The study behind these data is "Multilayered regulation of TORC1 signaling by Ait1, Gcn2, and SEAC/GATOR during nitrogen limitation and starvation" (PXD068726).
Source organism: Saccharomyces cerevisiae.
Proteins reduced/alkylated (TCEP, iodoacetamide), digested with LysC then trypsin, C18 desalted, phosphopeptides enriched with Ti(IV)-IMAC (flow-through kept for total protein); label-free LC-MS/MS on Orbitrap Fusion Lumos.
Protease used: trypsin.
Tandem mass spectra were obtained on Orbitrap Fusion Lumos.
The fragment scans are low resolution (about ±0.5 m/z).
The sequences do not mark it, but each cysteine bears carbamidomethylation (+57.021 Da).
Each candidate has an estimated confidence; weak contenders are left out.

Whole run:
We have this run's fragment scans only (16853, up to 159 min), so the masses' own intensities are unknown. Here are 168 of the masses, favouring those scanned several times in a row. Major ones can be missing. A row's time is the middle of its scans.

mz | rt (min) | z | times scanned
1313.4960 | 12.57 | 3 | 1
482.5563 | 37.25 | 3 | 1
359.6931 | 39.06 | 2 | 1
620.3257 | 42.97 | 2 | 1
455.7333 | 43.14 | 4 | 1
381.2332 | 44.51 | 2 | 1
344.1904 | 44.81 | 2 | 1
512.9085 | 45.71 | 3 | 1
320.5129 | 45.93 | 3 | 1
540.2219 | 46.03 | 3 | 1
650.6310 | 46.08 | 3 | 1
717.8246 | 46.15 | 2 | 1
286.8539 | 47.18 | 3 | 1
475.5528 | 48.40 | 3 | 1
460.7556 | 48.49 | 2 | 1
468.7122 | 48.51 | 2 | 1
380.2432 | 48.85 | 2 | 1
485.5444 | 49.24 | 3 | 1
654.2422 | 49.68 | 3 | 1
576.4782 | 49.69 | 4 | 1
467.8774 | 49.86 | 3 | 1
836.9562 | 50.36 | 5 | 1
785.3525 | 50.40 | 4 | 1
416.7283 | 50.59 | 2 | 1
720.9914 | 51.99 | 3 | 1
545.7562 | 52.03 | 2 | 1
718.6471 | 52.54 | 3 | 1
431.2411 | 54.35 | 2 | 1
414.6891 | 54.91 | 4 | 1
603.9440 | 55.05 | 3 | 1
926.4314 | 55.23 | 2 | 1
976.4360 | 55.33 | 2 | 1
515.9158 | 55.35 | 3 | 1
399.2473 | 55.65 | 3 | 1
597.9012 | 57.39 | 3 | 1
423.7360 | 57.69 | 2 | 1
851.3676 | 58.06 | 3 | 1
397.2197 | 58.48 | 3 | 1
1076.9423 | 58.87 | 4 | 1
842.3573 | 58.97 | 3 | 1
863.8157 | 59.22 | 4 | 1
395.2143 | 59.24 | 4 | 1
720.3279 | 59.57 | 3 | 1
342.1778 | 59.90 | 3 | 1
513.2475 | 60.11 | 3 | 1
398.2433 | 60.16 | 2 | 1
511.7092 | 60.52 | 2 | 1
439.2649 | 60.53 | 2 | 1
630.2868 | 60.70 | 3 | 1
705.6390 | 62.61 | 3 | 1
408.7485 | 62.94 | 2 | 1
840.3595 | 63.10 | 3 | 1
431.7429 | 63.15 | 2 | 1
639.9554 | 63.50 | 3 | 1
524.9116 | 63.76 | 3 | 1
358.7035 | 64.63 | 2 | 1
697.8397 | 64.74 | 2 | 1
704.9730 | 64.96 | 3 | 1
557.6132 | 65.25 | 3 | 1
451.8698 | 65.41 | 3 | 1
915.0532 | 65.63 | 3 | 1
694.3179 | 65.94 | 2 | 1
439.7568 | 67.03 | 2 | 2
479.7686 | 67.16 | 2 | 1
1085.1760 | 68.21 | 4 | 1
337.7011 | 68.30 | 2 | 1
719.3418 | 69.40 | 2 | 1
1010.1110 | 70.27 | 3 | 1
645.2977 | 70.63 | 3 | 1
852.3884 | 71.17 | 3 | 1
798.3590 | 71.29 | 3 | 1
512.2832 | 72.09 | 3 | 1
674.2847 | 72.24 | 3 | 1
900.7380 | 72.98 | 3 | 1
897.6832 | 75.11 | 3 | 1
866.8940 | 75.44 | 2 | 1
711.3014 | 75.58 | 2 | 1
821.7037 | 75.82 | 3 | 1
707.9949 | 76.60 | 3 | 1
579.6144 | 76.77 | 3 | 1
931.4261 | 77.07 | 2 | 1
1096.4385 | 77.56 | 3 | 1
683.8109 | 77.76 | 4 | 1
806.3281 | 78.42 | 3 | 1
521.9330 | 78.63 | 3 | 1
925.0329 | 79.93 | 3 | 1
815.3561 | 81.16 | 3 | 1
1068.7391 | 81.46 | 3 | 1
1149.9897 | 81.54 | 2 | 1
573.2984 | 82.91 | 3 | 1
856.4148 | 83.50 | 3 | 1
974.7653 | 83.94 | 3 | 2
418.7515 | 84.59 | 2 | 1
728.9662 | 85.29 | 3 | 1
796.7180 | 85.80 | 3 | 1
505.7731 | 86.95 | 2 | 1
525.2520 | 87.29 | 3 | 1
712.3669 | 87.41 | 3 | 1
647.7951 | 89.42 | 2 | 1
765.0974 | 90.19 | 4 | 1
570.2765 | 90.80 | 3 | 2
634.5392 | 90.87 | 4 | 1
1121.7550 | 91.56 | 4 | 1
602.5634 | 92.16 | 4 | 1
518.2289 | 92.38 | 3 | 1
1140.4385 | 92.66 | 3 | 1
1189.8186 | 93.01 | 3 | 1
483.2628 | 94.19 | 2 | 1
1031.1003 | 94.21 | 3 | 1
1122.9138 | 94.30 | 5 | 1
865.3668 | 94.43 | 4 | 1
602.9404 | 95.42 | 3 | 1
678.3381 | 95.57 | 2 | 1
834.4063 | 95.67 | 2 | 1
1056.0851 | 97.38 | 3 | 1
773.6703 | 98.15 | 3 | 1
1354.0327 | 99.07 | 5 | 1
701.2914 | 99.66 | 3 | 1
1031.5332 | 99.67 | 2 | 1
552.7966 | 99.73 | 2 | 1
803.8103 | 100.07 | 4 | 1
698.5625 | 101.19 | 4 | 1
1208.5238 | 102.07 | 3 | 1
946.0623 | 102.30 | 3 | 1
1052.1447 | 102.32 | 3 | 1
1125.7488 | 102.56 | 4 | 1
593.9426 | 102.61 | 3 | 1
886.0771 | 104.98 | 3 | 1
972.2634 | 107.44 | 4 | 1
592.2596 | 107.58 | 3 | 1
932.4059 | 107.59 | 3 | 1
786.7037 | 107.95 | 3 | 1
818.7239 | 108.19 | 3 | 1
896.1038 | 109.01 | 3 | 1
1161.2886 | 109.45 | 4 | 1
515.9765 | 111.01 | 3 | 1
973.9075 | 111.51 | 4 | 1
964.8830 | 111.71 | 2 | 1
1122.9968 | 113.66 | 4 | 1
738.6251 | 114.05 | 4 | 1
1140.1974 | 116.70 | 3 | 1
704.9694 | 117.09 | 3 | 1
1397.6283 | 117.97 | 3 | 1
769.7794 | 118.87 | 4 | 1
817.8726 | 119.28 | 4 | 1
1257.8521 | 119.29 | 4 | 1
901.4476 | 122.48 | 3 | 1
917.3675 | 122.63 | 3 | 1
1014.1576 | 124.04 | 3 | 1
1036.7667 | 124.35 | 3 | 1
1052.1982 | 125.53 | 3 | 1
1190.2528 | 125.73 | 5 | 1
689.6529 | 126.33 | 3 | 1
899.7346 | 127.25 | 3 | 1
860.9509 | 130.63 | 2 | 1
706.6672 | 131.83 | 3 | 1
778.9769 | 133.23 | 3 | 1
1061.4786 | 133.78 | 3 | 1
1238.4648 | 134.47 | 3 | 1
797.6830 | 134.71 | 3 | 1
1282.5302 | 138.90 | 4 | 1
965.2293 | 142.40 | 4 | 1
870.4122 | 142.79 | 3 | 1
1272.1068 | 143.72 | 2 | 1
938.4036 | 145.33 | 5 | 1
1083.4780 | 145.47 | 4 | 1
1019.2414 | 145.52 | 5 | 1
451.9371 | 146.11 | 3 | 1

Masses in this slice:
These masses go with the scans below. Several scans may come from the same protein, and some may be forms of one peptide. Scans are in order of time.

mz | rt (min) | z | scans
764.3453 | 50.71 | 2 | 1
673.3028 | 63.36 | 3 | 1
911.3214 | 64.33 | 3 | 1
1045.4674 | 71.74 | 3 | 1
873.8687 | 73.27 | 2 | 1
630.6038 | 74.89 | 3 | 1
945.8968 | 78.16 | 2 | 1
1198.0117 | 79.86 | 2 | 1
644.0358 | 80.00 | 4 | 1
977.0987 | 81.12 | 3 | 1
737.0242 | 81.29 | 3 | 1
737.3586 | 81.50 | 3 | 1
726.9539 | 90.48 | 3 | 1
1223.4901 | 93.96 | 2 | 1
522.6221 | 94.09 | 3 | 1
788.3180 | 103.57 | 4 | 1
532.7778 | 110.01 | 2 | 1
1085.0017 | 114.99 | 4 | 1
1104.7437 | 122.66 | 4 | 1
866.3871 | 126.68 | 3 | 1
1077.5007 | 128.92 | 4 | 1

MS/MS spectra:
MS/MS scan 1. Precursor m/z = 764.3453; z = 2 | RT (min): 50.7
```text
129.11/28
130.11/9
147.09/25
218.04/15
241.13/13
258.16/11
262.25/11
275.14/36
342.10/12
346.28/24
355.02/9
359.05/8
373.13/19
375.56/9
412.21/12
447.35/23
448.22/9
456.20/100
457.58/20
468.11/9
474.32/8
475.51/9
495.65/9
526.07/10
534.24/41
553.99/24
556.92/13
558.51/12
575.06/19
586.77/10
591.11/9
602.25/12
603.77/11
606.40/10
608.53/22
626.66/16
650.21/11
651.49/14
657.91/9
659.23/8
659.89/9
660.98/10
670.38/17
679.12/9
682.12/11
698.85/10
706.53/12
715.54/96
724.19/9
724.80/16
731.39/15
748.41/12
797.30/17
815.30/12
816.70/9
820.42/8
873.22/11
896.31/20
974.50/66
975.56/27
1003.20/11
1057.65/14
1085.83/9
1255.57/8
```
Top candidate: TRDT(ph)PEDVSTAGAK (high); or T(ph)RDTPEDVSTAGAK (very low)
Too few site-determining ions to place the modification firmly.
Ions assigned (top candidate): 129.11 y1-H2O | 147.09 y1 | 218.04 y2 | 241.13 b2-NH3 | 258.16 b2 | 275.14 y3 | 346.28 y4 | 355.02 b3-H2O | 373.13 b3 | 447.35 y5 | 448.22 y5+i | 456.20 b4-H3PO4 | 526.07 a4 | 534.24 y6 | 553.99 b4 | 715.54 precursor-H3PO4^2 | 748.41 y8 | 797.30 b7-H3PO4 | 896.31 b8-H3PO4 | 974.50 y10 | 975.56 y10+i

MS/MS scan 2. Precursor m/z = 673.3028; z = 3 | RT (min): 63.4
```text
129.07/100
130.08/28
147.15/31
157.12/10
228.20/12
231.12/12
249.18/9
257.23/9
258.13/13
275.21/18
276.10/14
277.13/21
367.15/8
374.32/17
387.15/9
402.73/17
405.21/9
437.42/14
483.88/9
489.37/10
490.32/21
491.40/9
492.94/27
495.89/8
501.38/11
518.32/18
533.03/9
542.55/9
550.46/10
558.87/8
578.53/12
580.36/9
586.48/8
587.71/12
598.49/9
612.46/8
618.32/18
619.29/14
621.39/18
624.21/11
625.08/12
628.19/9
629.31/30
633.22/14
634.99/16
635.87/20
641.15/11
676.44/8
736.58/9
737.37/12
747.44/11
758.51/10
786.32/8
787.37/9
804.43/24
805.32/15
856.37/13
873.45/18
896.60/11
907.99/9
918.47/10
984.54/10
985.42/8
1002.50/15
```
Top candidate: KFEIDNGNES(ph)GEEDVKK (very high)
Ions assigned: 129.07 y1-H2O | 147.15 y1 | 257.23 y2-H2O | 275.21 y2 | 374.32 y3 | 402.73 b7^2 or y7^2 | 405.21 b3 | 437.42 y8-H3PO4^2 | 489.37 y4 | 490.32 a4 | 518.32 b4 | 558.87 b10-H3PO4^2 or y10-H3PO4^2 | 618.32 y5 | 747.44 y6 | 758.51 y14-H3PO4^2 | 787.37 b7-NH3 or y7-NH3 | 804.43 y7 or b7 | 873.45 y8-H3PO4 | 896.60 y16-H3PO4^2 | 918.47 b8 | 1002.50 y9-H3PO4

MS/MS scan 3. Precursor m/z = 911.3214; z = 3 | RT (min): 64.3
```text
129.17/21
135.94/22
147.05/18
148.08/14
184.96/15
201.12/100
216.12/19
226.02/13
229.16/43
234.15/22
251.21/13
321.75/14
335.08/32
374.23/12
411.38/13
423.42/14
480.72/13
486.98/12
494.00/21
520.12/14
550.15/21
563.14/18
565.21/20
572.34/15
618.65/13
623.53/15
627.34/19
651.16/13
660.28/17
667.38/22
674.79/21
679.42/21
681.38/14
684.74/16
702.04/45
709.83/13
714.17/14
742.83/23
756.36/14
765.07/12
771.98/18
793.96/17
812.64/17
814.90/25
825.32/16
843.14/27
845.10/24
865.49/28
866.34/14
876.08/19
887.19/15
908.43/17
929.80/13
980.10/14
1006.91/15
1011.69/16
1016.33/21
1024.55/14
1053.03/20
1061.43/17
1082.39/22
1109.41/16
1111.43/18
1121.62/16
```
Top candidate: DLADS(ph)GKNEES(ph)SDDDEGNEDSESK (low); or DLADS(ph)GKNEESS(ph)DDDEGNEDSESK (very low); or DLADSGKNEES(ph)S(ph)DDDEGNEDSESK (very low)
Too few site-determining ions to place the modification firmly.
Ions assigned (top candidate): 129.17 y1-H2O | 147.05 y1 | 201.12 a2 | 216.12 y2-H2O | 229.16 b2 | 234.15 y2 | 335.08 b7-H3PO4^2 | 565.21 y5 | 714.17 y13^2 | 865.49 y8 | 866.34 y8+i | 1109.41 y10

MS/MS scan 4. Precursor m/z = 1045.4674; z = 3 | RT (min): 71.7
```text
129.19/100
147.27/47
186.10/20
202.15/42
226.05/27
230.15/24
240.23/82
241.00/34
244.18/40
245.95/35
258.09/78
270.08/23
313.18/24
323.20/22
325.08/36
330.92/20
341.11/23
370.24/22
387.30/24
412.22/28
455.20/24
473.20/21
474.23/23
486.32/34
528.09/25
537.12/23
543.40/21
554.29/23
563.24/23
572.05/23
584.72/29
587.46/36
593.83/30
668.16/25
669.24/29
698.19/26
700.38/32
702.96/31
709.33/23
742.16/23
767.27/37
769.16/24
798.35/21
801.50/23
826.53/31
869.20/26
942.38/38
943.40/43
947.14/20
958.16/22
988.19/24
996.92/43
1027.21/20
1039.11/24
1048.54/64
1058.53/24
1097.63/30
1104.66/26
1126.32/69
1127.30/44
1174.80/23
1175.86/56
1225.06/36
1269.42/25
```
Top candidate: EQISNNVGVTTNSTS(ph)NEETSRSQDDNVK isolated at M+1 (very low); or EQISNNVGVTTNSTSNEET(ph)SRSQDDNVK isolated at M+1 (very low); or EQISNNVGVTTNS(ph)TSNEETSRSQDDNVK isolated at M+1 (very low); or EQISNNVGVTTNST(ph)SNEETSRSQDDNVK isolated at M+1 (very low)
Too few site-determining ions to place the modification firmly.
Ions assigned (top candidate): 129.19 y1-H2O | 147.27 y1 | 230.15 a2 | 245.95 y2 | 258.09 b2 | 554.29 b5-H2O | 668.16 b6-H2O | 669.24 b6-NH3 | 698.19 y18^3 | 947.14 y17-H3PO4^2 | 1039.11 precursor-H2O^3 | 1048.54 y9

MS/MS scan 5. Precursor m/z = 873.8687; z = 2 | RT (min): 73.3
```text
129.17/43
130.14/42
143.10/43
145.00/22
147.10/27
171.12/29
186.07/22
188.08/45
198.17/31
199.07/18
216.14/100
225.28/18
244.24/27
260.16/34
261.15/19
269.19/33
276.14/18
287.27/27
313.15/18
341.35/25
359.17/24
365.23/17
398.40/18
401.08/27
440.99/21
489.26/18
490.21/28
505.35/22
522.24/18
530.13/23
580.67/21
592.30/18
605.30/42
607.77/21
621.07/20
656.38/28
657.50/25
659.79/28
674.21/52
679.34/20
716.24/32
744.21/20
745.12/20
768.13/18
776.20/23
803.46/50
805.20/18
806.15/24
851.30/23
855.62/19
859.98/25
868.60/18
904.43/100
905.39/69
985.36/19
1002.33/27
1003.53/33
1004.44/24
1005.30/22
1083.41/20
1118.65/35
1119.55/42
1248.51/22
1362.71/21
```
Top candidate: NTANEDVTES(ph)TEDLK isolated at M+1 (moderate); or NTANEDVTEST(ph)EDLK isolated at M+1 (very low)
Too few site-determining ions to place the modification firmly.
Ions assigned (top candidate): 129.17 y1-H2O | 147.10 y1 | 188.08 a2 | 198.17 b2-H2O | 216.14 b2 | 260.16 y2 | 269.19 b3-H2O | 287.27 b3 | 401.08 b4 | 530.13 b5 | 605.30 y5 | 674.21 y6-H3PO4 | 744.21 b7 | 803.46 y7-H3PO4 | 904.43 y8-H3PO4 | 905.39 y8-H3PO4+i | 985.36 y8-NH3 | 1002.33 y8 | 1003.53 y9-H3PO4 | 1004.44 y9-H3PO4+i | 1083.41 y9-H2O | 1118.65 y10-H3PO4

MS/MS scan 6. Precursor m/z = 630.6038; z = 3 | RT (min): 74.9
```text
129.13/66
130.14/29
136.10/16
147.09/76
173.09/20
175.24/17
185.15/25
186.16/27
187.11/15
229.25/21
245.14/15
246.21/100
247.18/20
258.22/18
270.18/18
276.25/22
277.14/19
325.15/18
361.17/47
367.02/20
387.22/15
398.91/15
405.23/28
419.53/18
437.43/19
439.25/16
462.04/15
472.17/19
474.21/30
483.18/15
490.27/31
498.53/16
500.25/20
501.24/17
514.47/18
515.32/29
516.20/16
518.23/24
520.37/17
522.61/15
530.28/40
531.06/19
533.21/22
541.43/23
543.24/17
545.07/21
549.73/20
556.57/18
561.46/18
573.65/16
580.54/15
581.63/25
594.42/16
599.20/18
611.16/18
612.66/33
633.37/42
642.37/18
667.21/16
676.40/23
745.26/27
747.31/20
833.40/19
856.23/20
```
Against scan 2, the neutral mass is about 128.10 Da lighter. The peaks in common include that scan's b3, b4 and y1. Shifted by that mass: scan 2's y3 to 246.21 (y2 here), y4 to 361.17 (y3 here), y5 to 490.27 (y4 here).
Top candidate: KFEIDNGNES(ph)GEEDVK (very high)
Ions assigned: 129.13 y1-H2O | 147.09 y1 | 246.21 y2 | 258.22 b2-H2O | 276.25 b2 | 361.17 y3 | 387.22 b3-H2O | 405.23 b3 | 490.27 y4 | 518.23 b4 | 633.37 b5 | 676.40 y6 | 745.26 y7-H3PO4 | 747.31 b6

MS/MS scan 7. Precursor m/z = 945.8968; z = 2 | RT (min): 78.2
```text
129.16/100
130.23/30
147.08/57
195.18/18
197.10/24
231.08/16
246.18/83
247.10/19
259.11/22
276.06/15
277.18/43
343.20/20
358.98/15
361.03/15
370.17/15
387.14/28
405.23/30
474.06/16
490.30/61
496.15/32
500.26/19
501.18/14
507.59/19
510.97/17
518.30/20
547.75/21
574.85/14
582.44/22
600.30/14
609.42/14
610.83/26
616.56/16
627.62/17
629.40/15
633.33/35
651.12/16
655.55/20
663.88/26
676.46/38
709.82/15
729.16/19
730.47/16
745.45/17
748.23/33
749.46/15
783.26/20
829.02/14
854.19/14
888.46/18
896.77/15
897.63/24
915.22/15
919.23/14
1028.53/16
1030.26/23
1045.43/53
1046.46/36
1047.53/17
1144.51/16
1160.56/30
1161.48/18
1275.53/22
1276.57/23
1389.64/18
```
Against scan 6, this peptide measures about 0.99 Da heavier. Recurring here: that scan's b2, b3, b4, b5, y1, y2, y4 and y6.
Top candidate: KFEIDN(deam)GNES(ph)GEEDVK (high)
Ions assigned: 129.16 y1-H2O | 147.08 y1 | 246.18 y2 | 259.11 b2-NH3 | 276.06 b2 | 343.20 y3-H2O | 387.14 b3-H2O | 405.23 b3 | 490.30 y4 | 500.26 b4-H2O | 518.30 b4 | 633.33 b5 | 676.46 y6 | 745.45 y7-H3PO4 | 748.23 b6 | 1045.43 y10-H3PO4 | 1046.46 y10-H3PO4+i | 1160.56 y11-H3PO4 | 1161.48 y11-H3PO4+i | 1275.53 y12-H3PO4

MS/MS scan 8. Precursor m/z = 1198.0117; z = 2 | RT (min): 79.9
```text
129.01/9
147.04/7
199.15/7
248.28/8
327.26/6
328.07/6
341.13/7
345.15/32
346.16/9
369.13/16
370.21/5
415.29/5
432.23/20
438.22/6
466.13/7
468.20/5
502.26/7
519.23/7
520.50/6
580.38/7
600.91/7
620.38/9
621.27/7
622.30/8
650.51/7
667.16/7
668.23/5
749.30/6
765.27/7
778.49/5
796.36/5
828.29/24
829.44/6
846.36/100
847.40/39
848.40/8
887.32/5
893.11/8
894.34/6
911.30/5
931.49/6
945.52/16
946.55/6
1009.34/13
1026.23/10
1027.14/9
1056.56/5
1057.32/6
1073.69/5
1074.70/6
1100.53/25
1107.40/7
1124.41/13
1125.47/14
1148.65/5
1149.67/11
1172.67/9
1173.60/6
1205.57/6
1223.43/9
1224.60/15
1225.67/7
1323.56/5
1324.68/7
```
Top candidate: SGSHS(ph)NDEDDVVQVPETSSPTK (high); or SGS(ph)HSNDEDDVVQVPETSSPTK (very low)
Too few site-determining ions to place the modification firmly.
Ions assigned (top candidate): 129.01 y1-H2O | 147.04 y1 | 248.28 y2 | 327.26 y3-H2O | 341.13 a4 | 345.15 y3 | 369.13 b4 | 370.21 b4+i | 415.29 y4-NH3 | 432.23 y4 | 438.22 b5-H3PO4 | 502.26 y5-NH3 | 519.23 y5 | 620.38 y6 | 622.30 a6 | 667.16 b7-H3PO4 | 749.30 y7 | 765.27 b7 | 796.36 b8-H3PO4 | 846.36 y8 | 847.40 y8+i | 911.30 b9-H3PO4 | 945.52 y9 | 946.55 y9+i | 1009.34 b9 | 1026.23 b10-H3PO4 or b19^2 | 1056.56 y10-NH3 | 1107.40 b10-NH3 | 1124.41 b10 | 1125.47 b11-H3PO4 | 1172.67 y11 | 1173.60 y11+i | 1205.57 b11-H2O | 1223.43 b11 | 1224.60 b12-H3PO4 | 1225.67 b12-H3PO4+i

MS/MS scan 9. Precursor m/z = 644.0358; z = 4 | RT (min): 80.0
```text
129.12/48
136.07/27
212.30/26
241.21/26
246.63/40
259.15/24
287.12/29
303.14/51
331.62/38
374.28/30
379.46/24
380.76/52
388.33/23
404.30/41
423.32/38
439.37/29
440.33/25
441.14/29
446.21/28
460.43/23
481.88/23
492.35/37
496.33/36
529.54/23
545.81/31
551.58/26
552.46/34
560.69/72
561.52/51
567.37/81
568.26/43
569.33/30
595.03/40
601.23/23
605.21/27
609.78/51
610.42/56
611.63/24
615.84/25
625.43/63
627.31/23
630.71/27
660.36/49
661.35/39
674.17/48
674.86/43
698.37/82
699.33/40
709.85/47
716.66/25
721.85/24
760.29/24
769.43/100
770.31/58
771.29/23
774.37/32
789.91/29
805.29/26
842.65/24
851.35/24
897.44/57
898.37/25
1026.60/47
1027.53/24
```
Top candidate: HRES(ph)LGLDDDEAEEQAMYTRK (very high)
Ions assigned: 129.12 y1-H2O | 136.07 imm(Y) | 212.30 b3^2 | 246.63 b4-H3PO4^2 | 303.14 y2 or b5-H3PO4^2 | 380.76 b6^2 | 388.33 b7-H3PO4^2 | 404.30 y3 | 423.32 b3 | 492.35 b4-H3PO4 | 529.54 y13^3 | 552.46 b9^2 | 560.69 b10-H3PO4^2 | 567.37 y4 | 601.23 b10-NH3^2 or b10-H2O^2 | 609.78 b10^2 | 625.43 b11-H3PO4^2 | 674.17 b11^2 | 698.37 y5 | 699.33 y5+i | 709.85 b12^2 | 760.29 b6 | 769.43 y6 | 770.31 y6+i | 774.37 b13^2 | 789.91 b14-H3PO4^2 | 851.35 y14^2 | 897.44 y7 | 898.37 y7+i | 1026.60 y8 | 1027.53 y8+i

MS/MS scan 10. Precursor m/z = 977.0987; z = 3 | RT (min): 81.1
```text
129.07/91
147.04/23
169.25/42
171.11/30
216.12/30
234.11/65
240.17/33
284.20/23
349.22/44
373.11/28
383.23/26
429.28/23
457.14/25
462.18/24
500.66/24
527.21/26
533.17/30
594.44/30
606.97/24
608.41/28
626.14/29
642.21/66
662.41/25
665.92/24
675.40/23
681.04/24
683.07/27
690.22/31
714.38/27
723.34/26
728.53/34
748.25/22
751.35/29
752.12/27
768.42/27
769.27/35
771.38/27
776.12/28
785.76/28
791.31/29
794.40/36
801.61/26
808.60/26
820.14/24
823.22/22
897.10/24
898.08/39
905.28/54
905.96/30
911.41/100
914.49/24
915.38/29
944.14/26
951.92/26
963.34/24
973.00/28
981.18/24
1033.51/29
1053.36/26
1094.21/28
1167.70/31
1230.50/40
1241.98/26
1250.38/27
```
Top candidate: VPGENEDESKEEEKS(ph)QELEEAIDSK isolated at M+1 (high); or VPGENEDES(ph)KEEEKSQELEEAIDSK isolated at M+1 (very low)
Too few site-determining ions to place the modification firmly.
Ions assigned (top candidate): 129.07 y1-H2O | 147.04 y1 | 169.25 a2 | 216.12 y2-H2O | 234.11 y2 | 349.22 y3 | 383.23 b4 | 462.18 y4 | 533.17 y5 | 626.14 b6 | 662.41 y6 | 723.34 b7-H2O | 768.42 y19^3 | 791.31 y7 | 823.22 b21^3 | 911.41 y23^3 or y24-H3PO4^3 | 981.18 y17-H3PO4^2 | 1033.51 y9 | 1167.70 y20-H3PO4^2 | 1230.50 y11-H3PO4

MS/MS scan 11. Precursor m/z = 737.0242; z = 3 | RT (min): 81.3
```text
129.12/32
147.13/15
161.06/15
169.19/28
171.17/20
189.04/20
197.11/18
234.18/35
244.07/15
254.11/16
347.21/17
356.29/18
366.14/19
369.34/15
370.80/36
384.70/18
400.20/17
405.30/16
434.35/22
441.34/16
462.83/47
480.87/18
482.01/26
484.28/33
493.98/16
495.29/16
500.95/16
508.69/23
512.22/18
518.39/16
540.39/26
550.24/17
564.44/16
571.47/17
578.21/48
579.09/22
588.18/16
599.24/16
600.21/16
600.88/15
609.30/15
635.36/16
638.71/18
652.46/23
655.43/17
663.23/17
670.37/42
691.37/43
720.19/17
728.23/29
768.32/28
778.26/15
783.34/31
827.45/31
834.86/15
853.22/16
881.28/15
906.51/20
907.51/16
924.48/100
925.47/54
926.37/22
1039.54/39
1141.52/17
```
Top candidate: AS(ph)KSNSLITSTDPVEDHISK (low); or ASKS(ph)NSLITSTDPVEDHISK (very low); or ASKSNS(ph)LITSTDPVEDHISK (very low)
Too few site-determining ions to place the modification firmly.
Ions assigned (top candidate): 129.12 y1-H2O | 147.13 y1 | 234.18 y2 | 347.21 y3 | 356.29 b4-H3PO4 | 384.70 b7^2 | 441.34 b8^2 | 462.83 y8^2 | 484.28 y4 | 550.24 b5-H2O | 599.24 y5 | 670.37 b7-H3PO4 | 728.23 y6 | 768.32 b7 | 783.34 b8-H3PO4 | 827.45 y7 | 881.28 b8 | 906.51 y8-H2O | 924.48 y8 | 925.47 y8+i | 1039.54 y9

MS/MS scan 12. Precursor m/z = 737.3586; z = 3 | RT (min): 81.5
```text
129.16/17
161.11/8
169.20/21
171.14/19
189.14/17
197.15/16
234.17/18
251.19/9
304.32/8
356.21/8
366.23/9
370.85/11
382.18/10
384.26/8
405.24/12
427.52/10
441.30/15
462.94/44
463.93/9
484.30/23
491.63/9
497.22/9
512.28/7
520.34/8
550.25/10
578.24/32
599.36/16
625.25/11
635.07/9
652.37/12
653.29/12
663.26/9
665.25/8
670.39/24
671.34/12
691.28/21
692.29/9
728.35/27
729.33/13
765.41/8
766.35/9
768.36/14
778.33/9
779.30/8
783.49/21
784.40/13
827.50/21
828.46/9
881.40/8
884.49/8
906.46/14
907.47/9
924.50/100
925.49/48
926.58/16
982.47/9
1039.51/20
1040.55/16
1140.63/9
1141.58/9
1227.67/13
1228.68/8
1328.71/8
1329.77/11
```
Top candidate: AS(ph)KSNSLITSTDPVEDHISK isolated at M+1 (low); or ASKS(ph)NSLITSTDPVEDHISK isolated at M+1 (very low); or ASKSNS(ph)LITSTDPVEDHISK isolated at M+1 (very low)
Too few site-determining ions to place the modification firmly.
Ions assigned (top candidate): 129.16 y1-H2O | 234.17 y2 | 356.21 b4-H3PO4 | 441.30 b8^2 | 462.94 y8^2 | 484.30 y4 | 520.34 y9^2 | 550.25 b5-H2O | 599.36 y5 | 665.25 y12^2 | 670.39 b7-H3PO4 | 671.34 b7-H3PO4+i | 728.35 y6 | 729.33 y6+i | 768.36 b7 | 778.33 y14^2 | 783.49 b8-H3PO4 | 784.40 b8-H3PO4+i | 827.50 y7 | 828.46 y7+i | 881.40 b8 | 884.49 b9-H3PO4 | 906.46 y8-H2O | 924.50 y8 | 925.49 y8+i | 982.47 b9 | 1039.51 y9 | 1040.55 y9+i | 1140.63 y10 | 1227.67 y11 | 1228.68 y11+i | 1328.71 y12

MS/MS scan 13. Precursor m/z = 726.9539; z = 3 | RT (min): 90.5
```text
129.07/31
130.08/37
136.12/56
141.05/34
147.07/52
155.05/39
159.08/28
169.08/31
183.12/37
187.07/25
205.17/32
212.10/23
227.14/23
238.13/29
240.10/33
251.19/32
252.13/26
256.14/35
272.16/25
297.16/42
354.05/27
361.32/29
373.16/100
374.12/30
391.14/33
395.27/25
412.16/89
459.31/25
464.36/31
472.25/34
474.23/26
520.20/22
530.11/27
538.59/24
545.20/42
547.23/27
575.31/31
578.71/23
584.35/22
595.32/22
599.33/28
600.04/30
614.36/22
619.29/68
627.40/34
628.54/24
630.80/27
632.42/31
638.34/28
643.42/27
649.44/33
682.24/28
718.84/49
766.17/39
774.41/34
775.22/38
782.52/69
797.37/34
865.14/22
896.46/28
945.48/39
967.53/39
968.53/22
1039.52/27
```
Top candidate: GES(ph)YQS(ph)AEQEIDHTAPEK (high)
Ions assigned: 129.07 y1-H2O | 136.12 imm(Y) | 147.07 y1 | 159.08 a2 | 187.07 b2 | 256.14 b3-H3PO4 | 354.05 b3 | 373.16 y3 | 374.12 y3+i | 520.20 y9^2 | 545.20 y5 | 547.23 b5-H3PO4 | 584.35 y10^2 | 682.24 y6 | 797.37 y7 | 865.14 b7-H2O | 1039.52 y9

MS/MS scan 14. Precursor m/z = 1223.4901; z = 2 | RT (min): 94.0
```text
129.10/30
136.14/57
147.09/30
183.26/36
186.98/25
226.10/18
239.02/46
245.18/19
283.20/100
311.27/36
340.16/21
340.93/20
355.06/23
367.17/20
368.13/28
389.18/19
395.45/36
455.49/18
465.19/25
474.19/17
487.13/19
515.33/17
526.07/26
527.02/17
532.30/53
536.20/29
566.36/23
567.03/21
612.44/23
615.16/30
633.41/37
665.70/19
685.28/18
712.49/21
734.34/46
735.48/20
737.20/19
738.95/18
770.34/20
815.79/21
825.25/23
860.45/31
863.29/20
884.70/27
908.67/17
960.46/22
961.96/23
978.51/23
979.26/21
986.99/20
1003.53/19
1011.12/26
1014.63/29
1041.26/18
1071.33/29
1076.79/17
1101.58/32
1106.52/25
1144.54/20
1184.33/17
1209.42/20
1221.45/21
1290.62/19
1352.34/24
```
Top candidate: FYGEDANNFS(ph)DQDETTHTFK (very high)
Ions assigned: 129.10 y1-H2O | 136.14 imm(Y) | 147.09 y1 | 283.20 a2 | 311.27 b2 | 340.16 a3 | 368.13 b3 | 515.33 y4-NH3 | 532.30 y4 | 633.41 y5 | 734.34 y6 | 735.48 y6+i | 825.25 y13^2 | 960.46 y8-H2O | 978.51 y8 | 1101.58 b19-H3PO4^2 | 1106.52 y9 | 1221.45 y10 | 1290.62 y11-H3PO4

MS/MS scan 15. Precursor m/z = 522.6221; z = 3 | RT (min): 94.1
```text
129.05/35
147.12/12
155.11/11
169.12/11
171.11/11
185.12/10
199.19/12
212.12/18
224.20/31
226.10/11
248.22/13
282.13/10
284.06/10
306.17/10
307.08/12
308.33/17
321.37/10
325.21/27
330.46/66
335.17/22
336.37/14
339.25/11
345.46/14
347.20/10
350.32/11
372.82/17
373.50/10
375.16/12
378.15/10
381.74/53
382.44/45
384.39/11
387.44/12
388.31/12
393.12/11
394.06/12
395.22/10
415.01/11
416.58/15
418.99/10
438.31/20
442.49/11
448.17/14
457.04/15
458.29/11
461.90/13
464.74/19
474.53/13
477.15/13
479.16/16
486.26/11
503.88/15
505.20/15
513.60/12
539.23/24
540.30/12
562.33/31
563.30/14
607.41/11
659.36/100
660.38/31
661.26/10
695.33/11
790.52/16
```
Top candidate: no reliable match

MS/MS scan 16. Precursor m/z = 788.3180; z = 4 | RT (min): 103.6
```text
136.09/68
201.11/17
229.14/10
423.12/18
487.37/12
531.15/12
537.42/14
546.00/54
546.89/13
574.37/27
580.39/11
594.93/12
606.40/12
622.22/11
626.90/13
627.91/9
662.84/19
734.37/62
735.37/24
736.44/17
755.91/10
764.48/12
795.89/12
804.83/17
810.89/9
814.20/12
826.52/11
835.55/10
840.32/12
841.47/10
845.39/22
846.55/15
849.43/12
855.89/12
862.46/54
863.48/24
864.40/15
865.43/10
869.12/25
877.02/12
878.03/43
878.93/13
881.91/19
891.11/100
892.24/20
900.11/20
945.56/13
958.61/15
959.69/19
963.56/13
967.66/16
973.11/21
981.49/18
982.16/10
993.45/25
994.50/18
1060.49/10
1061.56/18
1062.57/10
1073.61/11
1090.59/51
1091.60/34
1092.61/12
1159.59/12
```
Top candidate: no peptide assigned

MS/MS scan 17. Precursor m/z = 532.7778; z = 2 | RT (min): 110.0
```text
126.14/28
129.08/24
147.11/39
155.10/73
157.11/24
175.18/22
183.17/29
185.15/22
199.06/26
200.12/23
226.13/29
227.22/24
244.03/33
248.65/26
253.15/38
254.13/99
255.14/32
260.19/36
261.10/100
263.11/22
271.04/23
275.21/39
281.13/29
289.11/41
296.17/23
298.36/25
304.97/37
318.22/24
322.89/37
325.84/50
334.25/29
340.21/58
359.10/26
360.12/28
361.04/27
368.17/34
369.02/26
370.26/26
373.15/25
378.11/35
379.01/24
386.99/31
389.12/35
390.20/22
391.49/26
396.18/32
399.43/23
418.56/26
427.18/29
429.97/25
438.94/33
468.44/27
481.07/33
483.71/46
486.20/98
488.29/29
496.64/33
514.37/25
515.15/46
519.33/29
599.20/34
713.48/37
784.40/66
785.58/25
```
Top candidate: S(ph)LANLPELK (very high)
Ions assigned: 129.08 y1-H2O | 147.11 y1 | 253.15 a2 | 254.13 b3-H3PO4 | 260.19 y2 | 263.11 b2-H2O | 281.13 b2 | 368.17 b4-H3PO4 | 389.12 y3 | 483.71 precursor-H3PO4^2 | 486.20 y4 | 599.20 y5 | 713.48 y6 | 784.40 y7 | 785.58 y7+i

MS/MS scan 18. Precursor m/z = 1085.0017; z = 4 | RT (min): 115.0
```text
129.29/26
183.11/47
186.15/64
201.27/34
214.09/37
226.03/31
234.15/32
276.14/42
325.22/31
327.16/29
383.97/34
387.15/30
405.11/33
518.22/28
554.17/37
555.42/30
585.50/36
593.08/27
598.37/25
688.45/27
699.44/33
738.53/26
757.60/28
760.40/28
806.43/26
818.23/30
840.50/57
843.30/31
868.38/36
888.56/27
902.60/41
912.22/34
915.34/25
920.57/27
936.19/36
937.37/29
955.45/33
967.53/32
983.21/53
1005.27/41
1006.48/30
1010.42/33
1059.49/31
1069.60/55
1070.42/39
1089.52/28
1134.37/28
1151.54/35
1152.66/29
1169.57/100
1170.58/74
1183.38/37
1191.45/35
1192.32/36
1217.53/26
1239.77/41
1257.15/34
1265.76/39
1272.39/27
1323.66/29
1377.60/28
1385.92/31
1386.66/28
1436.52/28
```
Top candidate: NVNDGNSLDFQYTNQFNEESEASRLLT(ph)PQTSSNHALSK isolated at M+1 (low); or NVNDGNSLDFQYTNQFNEESEAS(ph)RLLTPQTSSNHALSK isolated at M+1 (very low); or NVNDGNSLDFQYTNQFNEES(ph)EASRLLTPQTSSNHALSK isolated at M+1 (very low)
Too few site-determining ions to place the modification firmly.
Ions assigned (top candidate): 186.15 a2 | 214.09 b2 | 234.15 y2 | 585.50 y11^2 | 738.53 y7-H2O | 818.23 y15-H3PO4^2 | 843.30 y8 | 1005.27 y19-H3PO4^2 | 1134.37 y21-H3PO4^2 | 1169.57 y11 | 1170.58 y11+i | 1183.38 y21^2 | 1377.60 y24^2 | 1385.92 y25-H3PO4^2 | 1436.52 y26-H3PO4^2

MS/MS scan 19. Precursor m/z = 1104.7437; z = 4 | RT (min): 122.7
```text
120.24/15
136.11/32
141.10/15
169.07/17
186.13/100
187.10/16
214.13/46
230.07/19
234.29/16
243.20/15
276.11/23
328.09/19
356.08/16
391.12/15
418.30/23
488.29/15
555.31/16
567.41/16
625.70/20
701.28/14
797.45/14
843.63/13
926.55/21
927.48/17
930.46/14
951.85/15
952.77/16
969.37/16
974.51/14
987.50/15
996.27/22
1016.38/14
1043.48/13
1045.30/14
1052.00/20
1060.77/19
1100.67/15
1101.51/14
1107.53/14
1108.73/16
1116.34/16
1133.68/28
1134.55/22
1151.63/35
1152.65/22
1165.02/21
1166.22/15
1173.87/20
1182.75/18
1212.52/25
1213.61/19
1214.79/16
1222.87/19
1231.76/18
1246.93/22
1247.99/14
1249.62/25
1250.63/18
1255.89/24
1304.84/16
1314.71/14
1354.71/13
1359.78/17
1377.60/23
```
Top candidate: NVNDGNSLDFQYTNQFNEES(ph)EASRLLTPQT(ph)SSNHALSK (very low); or NVNDGNSLDFQYTNQFNEES(ph)EASRLLTPQTS(ph)SNHALSK (very low); or NVNDGNSLDFQYTNQFNEES(ph)EASRLLTPQTSS(ph)NHALSK (very low); or NVNDGNSLDFQYTNQFNEESEAS(ph)RLLTPQT(ph)SSNHALSK (very low)
Too few site-determining ions to place the modification firmly.
Ions assigned (top candidate): 120.24 imm(F) | 136.11 imm(Y) | 186.13 a2 | 214.13 b2 | 234.29 y2 | 328.09 b3 | 418.30 y4 | 555.31 y5 | 701.28 b7 | 926.55 y9-H3PO4 | 1151.63 y11-H3PO4 | 1249.62 y11 | 1250.63 y11+i | 1304.84 y23-H3PO4^2

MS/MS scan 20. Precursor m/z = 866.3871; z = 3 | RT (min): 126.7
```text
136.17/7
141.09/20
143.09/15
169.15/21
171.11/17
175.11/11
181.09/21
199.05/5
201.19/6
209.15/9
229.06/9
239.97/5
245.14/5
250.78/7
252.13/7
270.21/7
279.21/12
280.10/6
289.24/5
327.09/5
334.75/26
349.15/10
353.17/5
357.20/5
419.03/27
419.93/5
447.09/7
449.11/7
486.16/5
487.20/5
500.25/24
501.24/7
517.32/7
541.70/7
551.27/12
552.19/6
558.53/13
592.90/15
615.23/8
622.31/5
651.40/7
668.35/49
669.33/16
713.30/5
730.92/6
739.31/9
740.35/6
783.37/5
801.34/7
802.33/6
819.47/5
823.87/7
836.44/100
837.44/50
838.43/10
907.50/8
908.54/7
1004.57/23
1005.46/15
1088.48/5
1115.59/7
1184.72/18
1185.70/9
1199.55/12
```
Top candidate: AVVEGFDETS(ph)AEPT(ph)PAPAPAPVER (low); or AVVEGFDET(ph)SAEPT(ph)PAPAPAPVER (low)
Too few site-determining ions to place the modification firmly.
Ions assigned (top candidate): 143.09 a2 | 171.11 b2 | 175.11 y1 | 250.78 y4^2 | 252.13 b3-H2O | 270.21 b3 | 334.75 y6^2 | 419.03 y8^2 | 500.25 y4 | 501.24 y4+i | 592.90 y12-H3PO4^2 | 651.40 y6-NH3 | 668.35 y6 | 669.33 y6+i | 739.31 y7 | 836.44 y8 | 837.44 y8+i | 907.50 y9 | 1004.57 y10 | 1005.46 y10+i | 1088.48 b11-H3PO4 | 1184.72 y12-H3PO4 | 1185.70 y12-H3PO4+i

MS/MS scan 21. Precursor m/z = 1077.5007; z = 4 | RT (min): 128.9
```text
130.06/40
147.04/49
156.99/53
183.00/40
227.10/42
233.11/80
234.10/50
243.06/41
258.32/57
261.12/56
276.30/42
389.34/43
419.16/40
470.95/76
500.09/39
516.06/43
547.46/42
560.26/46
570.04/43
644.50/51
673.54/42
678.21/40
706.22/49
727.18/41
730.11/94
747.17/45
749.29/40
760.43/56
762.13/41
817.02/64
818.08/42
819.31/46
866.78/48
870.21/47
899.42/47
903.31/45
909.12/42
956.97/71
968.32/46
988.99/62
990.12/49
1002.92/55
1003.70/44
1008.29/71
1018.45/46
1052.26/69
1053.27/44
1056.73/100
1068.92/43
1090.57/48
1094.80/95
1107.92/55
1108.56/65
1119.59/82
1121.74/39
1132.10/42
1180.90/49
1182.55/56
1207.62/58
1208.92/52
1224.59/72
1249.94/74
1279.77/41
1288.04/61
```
Top candidate: SDKTDDYDIEIAPQRQEPLPYVPEGYS(ph)PFQQDDIEK isolated at M+1 (low); or SDKTDDYDIEIAPQRQEPLPYVPEGY(ph)SPFQQDDIEK isolated at M+1 (very low); or SDKTDDYDIEIAPQRQEPLPY(ph)VPEGYSPFQQDDIEK isolated at M+1 (very low)
Too few site-determining ions to place the modification firmly.
Ions assigned (top candidate): 147.04 y1 | 276.30 y2 | 389.34 y3 | 470.95 b8^2 | 747.17 y6 | 1002.92 b17^2 | 1107.92 b19^2 | 1119.59 y9 | 1182.55 b10 | 1288.04 b22^2

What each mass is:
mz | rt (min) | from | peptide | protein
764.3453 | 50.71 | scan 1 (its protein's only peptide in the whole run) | TRDT(ph)PEDVSTAGAK (site uncertain) | YIL002W-A (rests on one peptide)
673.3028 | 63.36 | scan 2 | KFEIDNGNES(ph)GEEDVKK | TRM44
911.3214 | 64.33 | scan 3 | DLADS(ph)GKNEES(ph)SDDDEGNEDSESK (site uncertain) | PDS1
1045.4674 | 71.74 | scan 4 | EQISNNVGVTTNSTS(ph)NEETSRSQDDNVK isolated at M+1 (only a guess) | LEO1, if the peptide is right
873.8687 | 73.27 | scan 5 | NTANEDVTES(ph)TEDLK isolated at M+1 (site uncertain) | AVL9
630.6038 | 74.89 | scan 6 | KFEIDNGNES(ph)GEEDVK | TRM44
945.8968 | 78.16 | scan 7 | KFEIDN(deam)GNES(ph)GEEDVK | TRM44
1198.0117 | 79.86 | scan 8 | SGSHS(ph)NDEDDVVQVPETSSPTK (site uncertain) | FUN30
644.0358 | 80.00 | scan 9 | HRES(ph)LGLDDDEAEEQAMYTRK | LEO1
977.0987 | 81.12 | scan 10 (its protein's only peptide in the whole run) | VPGENEDESKEEEKS(ph)QELEEAIDSK isolated at M+1 (site uncertain) | DEP1 (rests on one peptide)
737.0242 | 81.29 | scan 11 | AS(ph)KSNSLITSTDPVEDHISK (site uncertain) | YLR257W
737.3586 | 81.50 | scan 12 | AS(ph)KSNSLITSTDPVEDHISK isolated at M+1 (site uncertain) | YLR257W
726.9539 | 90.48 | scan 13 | GES(ph)YQS(ph)AEQEIDHTAPEK | YLR257W
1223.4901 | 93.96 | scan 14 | FYGEDANNFS(ph)DQDETTHTFK | LEO1
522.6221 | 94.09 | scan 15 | no label | -
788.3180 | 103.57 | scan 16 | no label | -
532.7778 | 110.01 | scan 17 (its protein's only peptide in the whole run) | S(ph)LANLPELK | DEP1 (rests on one peptide)
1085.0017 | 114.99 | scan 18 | NVNDGNSLDFQYTNQFNEESEASRLLT(ph)PQTSSNHALSK isolated at M+1 (site uncertain) | YLR257W
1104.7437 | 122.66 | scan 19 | NVNDGNSLDFQYTNQFNEES(ph)EASRLLTPQT(ph)SSNHALSK (only a guess) | YLR257W, if the peptide is right
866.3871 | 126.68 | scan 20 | AVVEGFDETS(ph)AEPT(ph)PAPAPAPVER (site uncertain) | FUN30
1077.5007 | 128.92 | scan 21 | SDKTDDYDIEIAPQRQEPLPYVPEGYS(ph)PFQQDDIEK isolated at M+1 (site uncertain) | PDS1

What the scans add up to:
- Scans 2, 6 and 7: 2 peptides of tRNA (uracil-O(2)-)-methyltransferase (TRM44, Q02648). These scans cover residues 98-114 of its 567 residues.
- Scans 3 and 21: 2 peptides of Securin (PDS1, P40316). These scans cover residues 175-198 and 251-286 of its 373 residues.
- Scans 8 and 20: 2 peptides of ATP-dependent helicase FUN30 (FUN30, P31380). These scans cover residues 2-23 and 442-465 of its 1131 residues.
- Scans 9 and 14: 2 peptides of RNA polymerase-associated protein LEO1 (LEO1, P38439). These scans cover residues 102-142 of its 464 residues. Scan 4 may belong here too.
- Scans 10 and 17: 2 peptides of Transcriptional regulatory protein DEP1 (DEP1, P31385). These scans cover residues 61-69 and 106-130 of its 405 residues.
- Scans 11, 12, 13 and 18: 3 peptides of Uncharacterized protein YLR257W (YLR257W, Q06146). These scans cover residues 18-55, 134-153 and 195-212 of its 321 residues. Scan 19 may belong here too.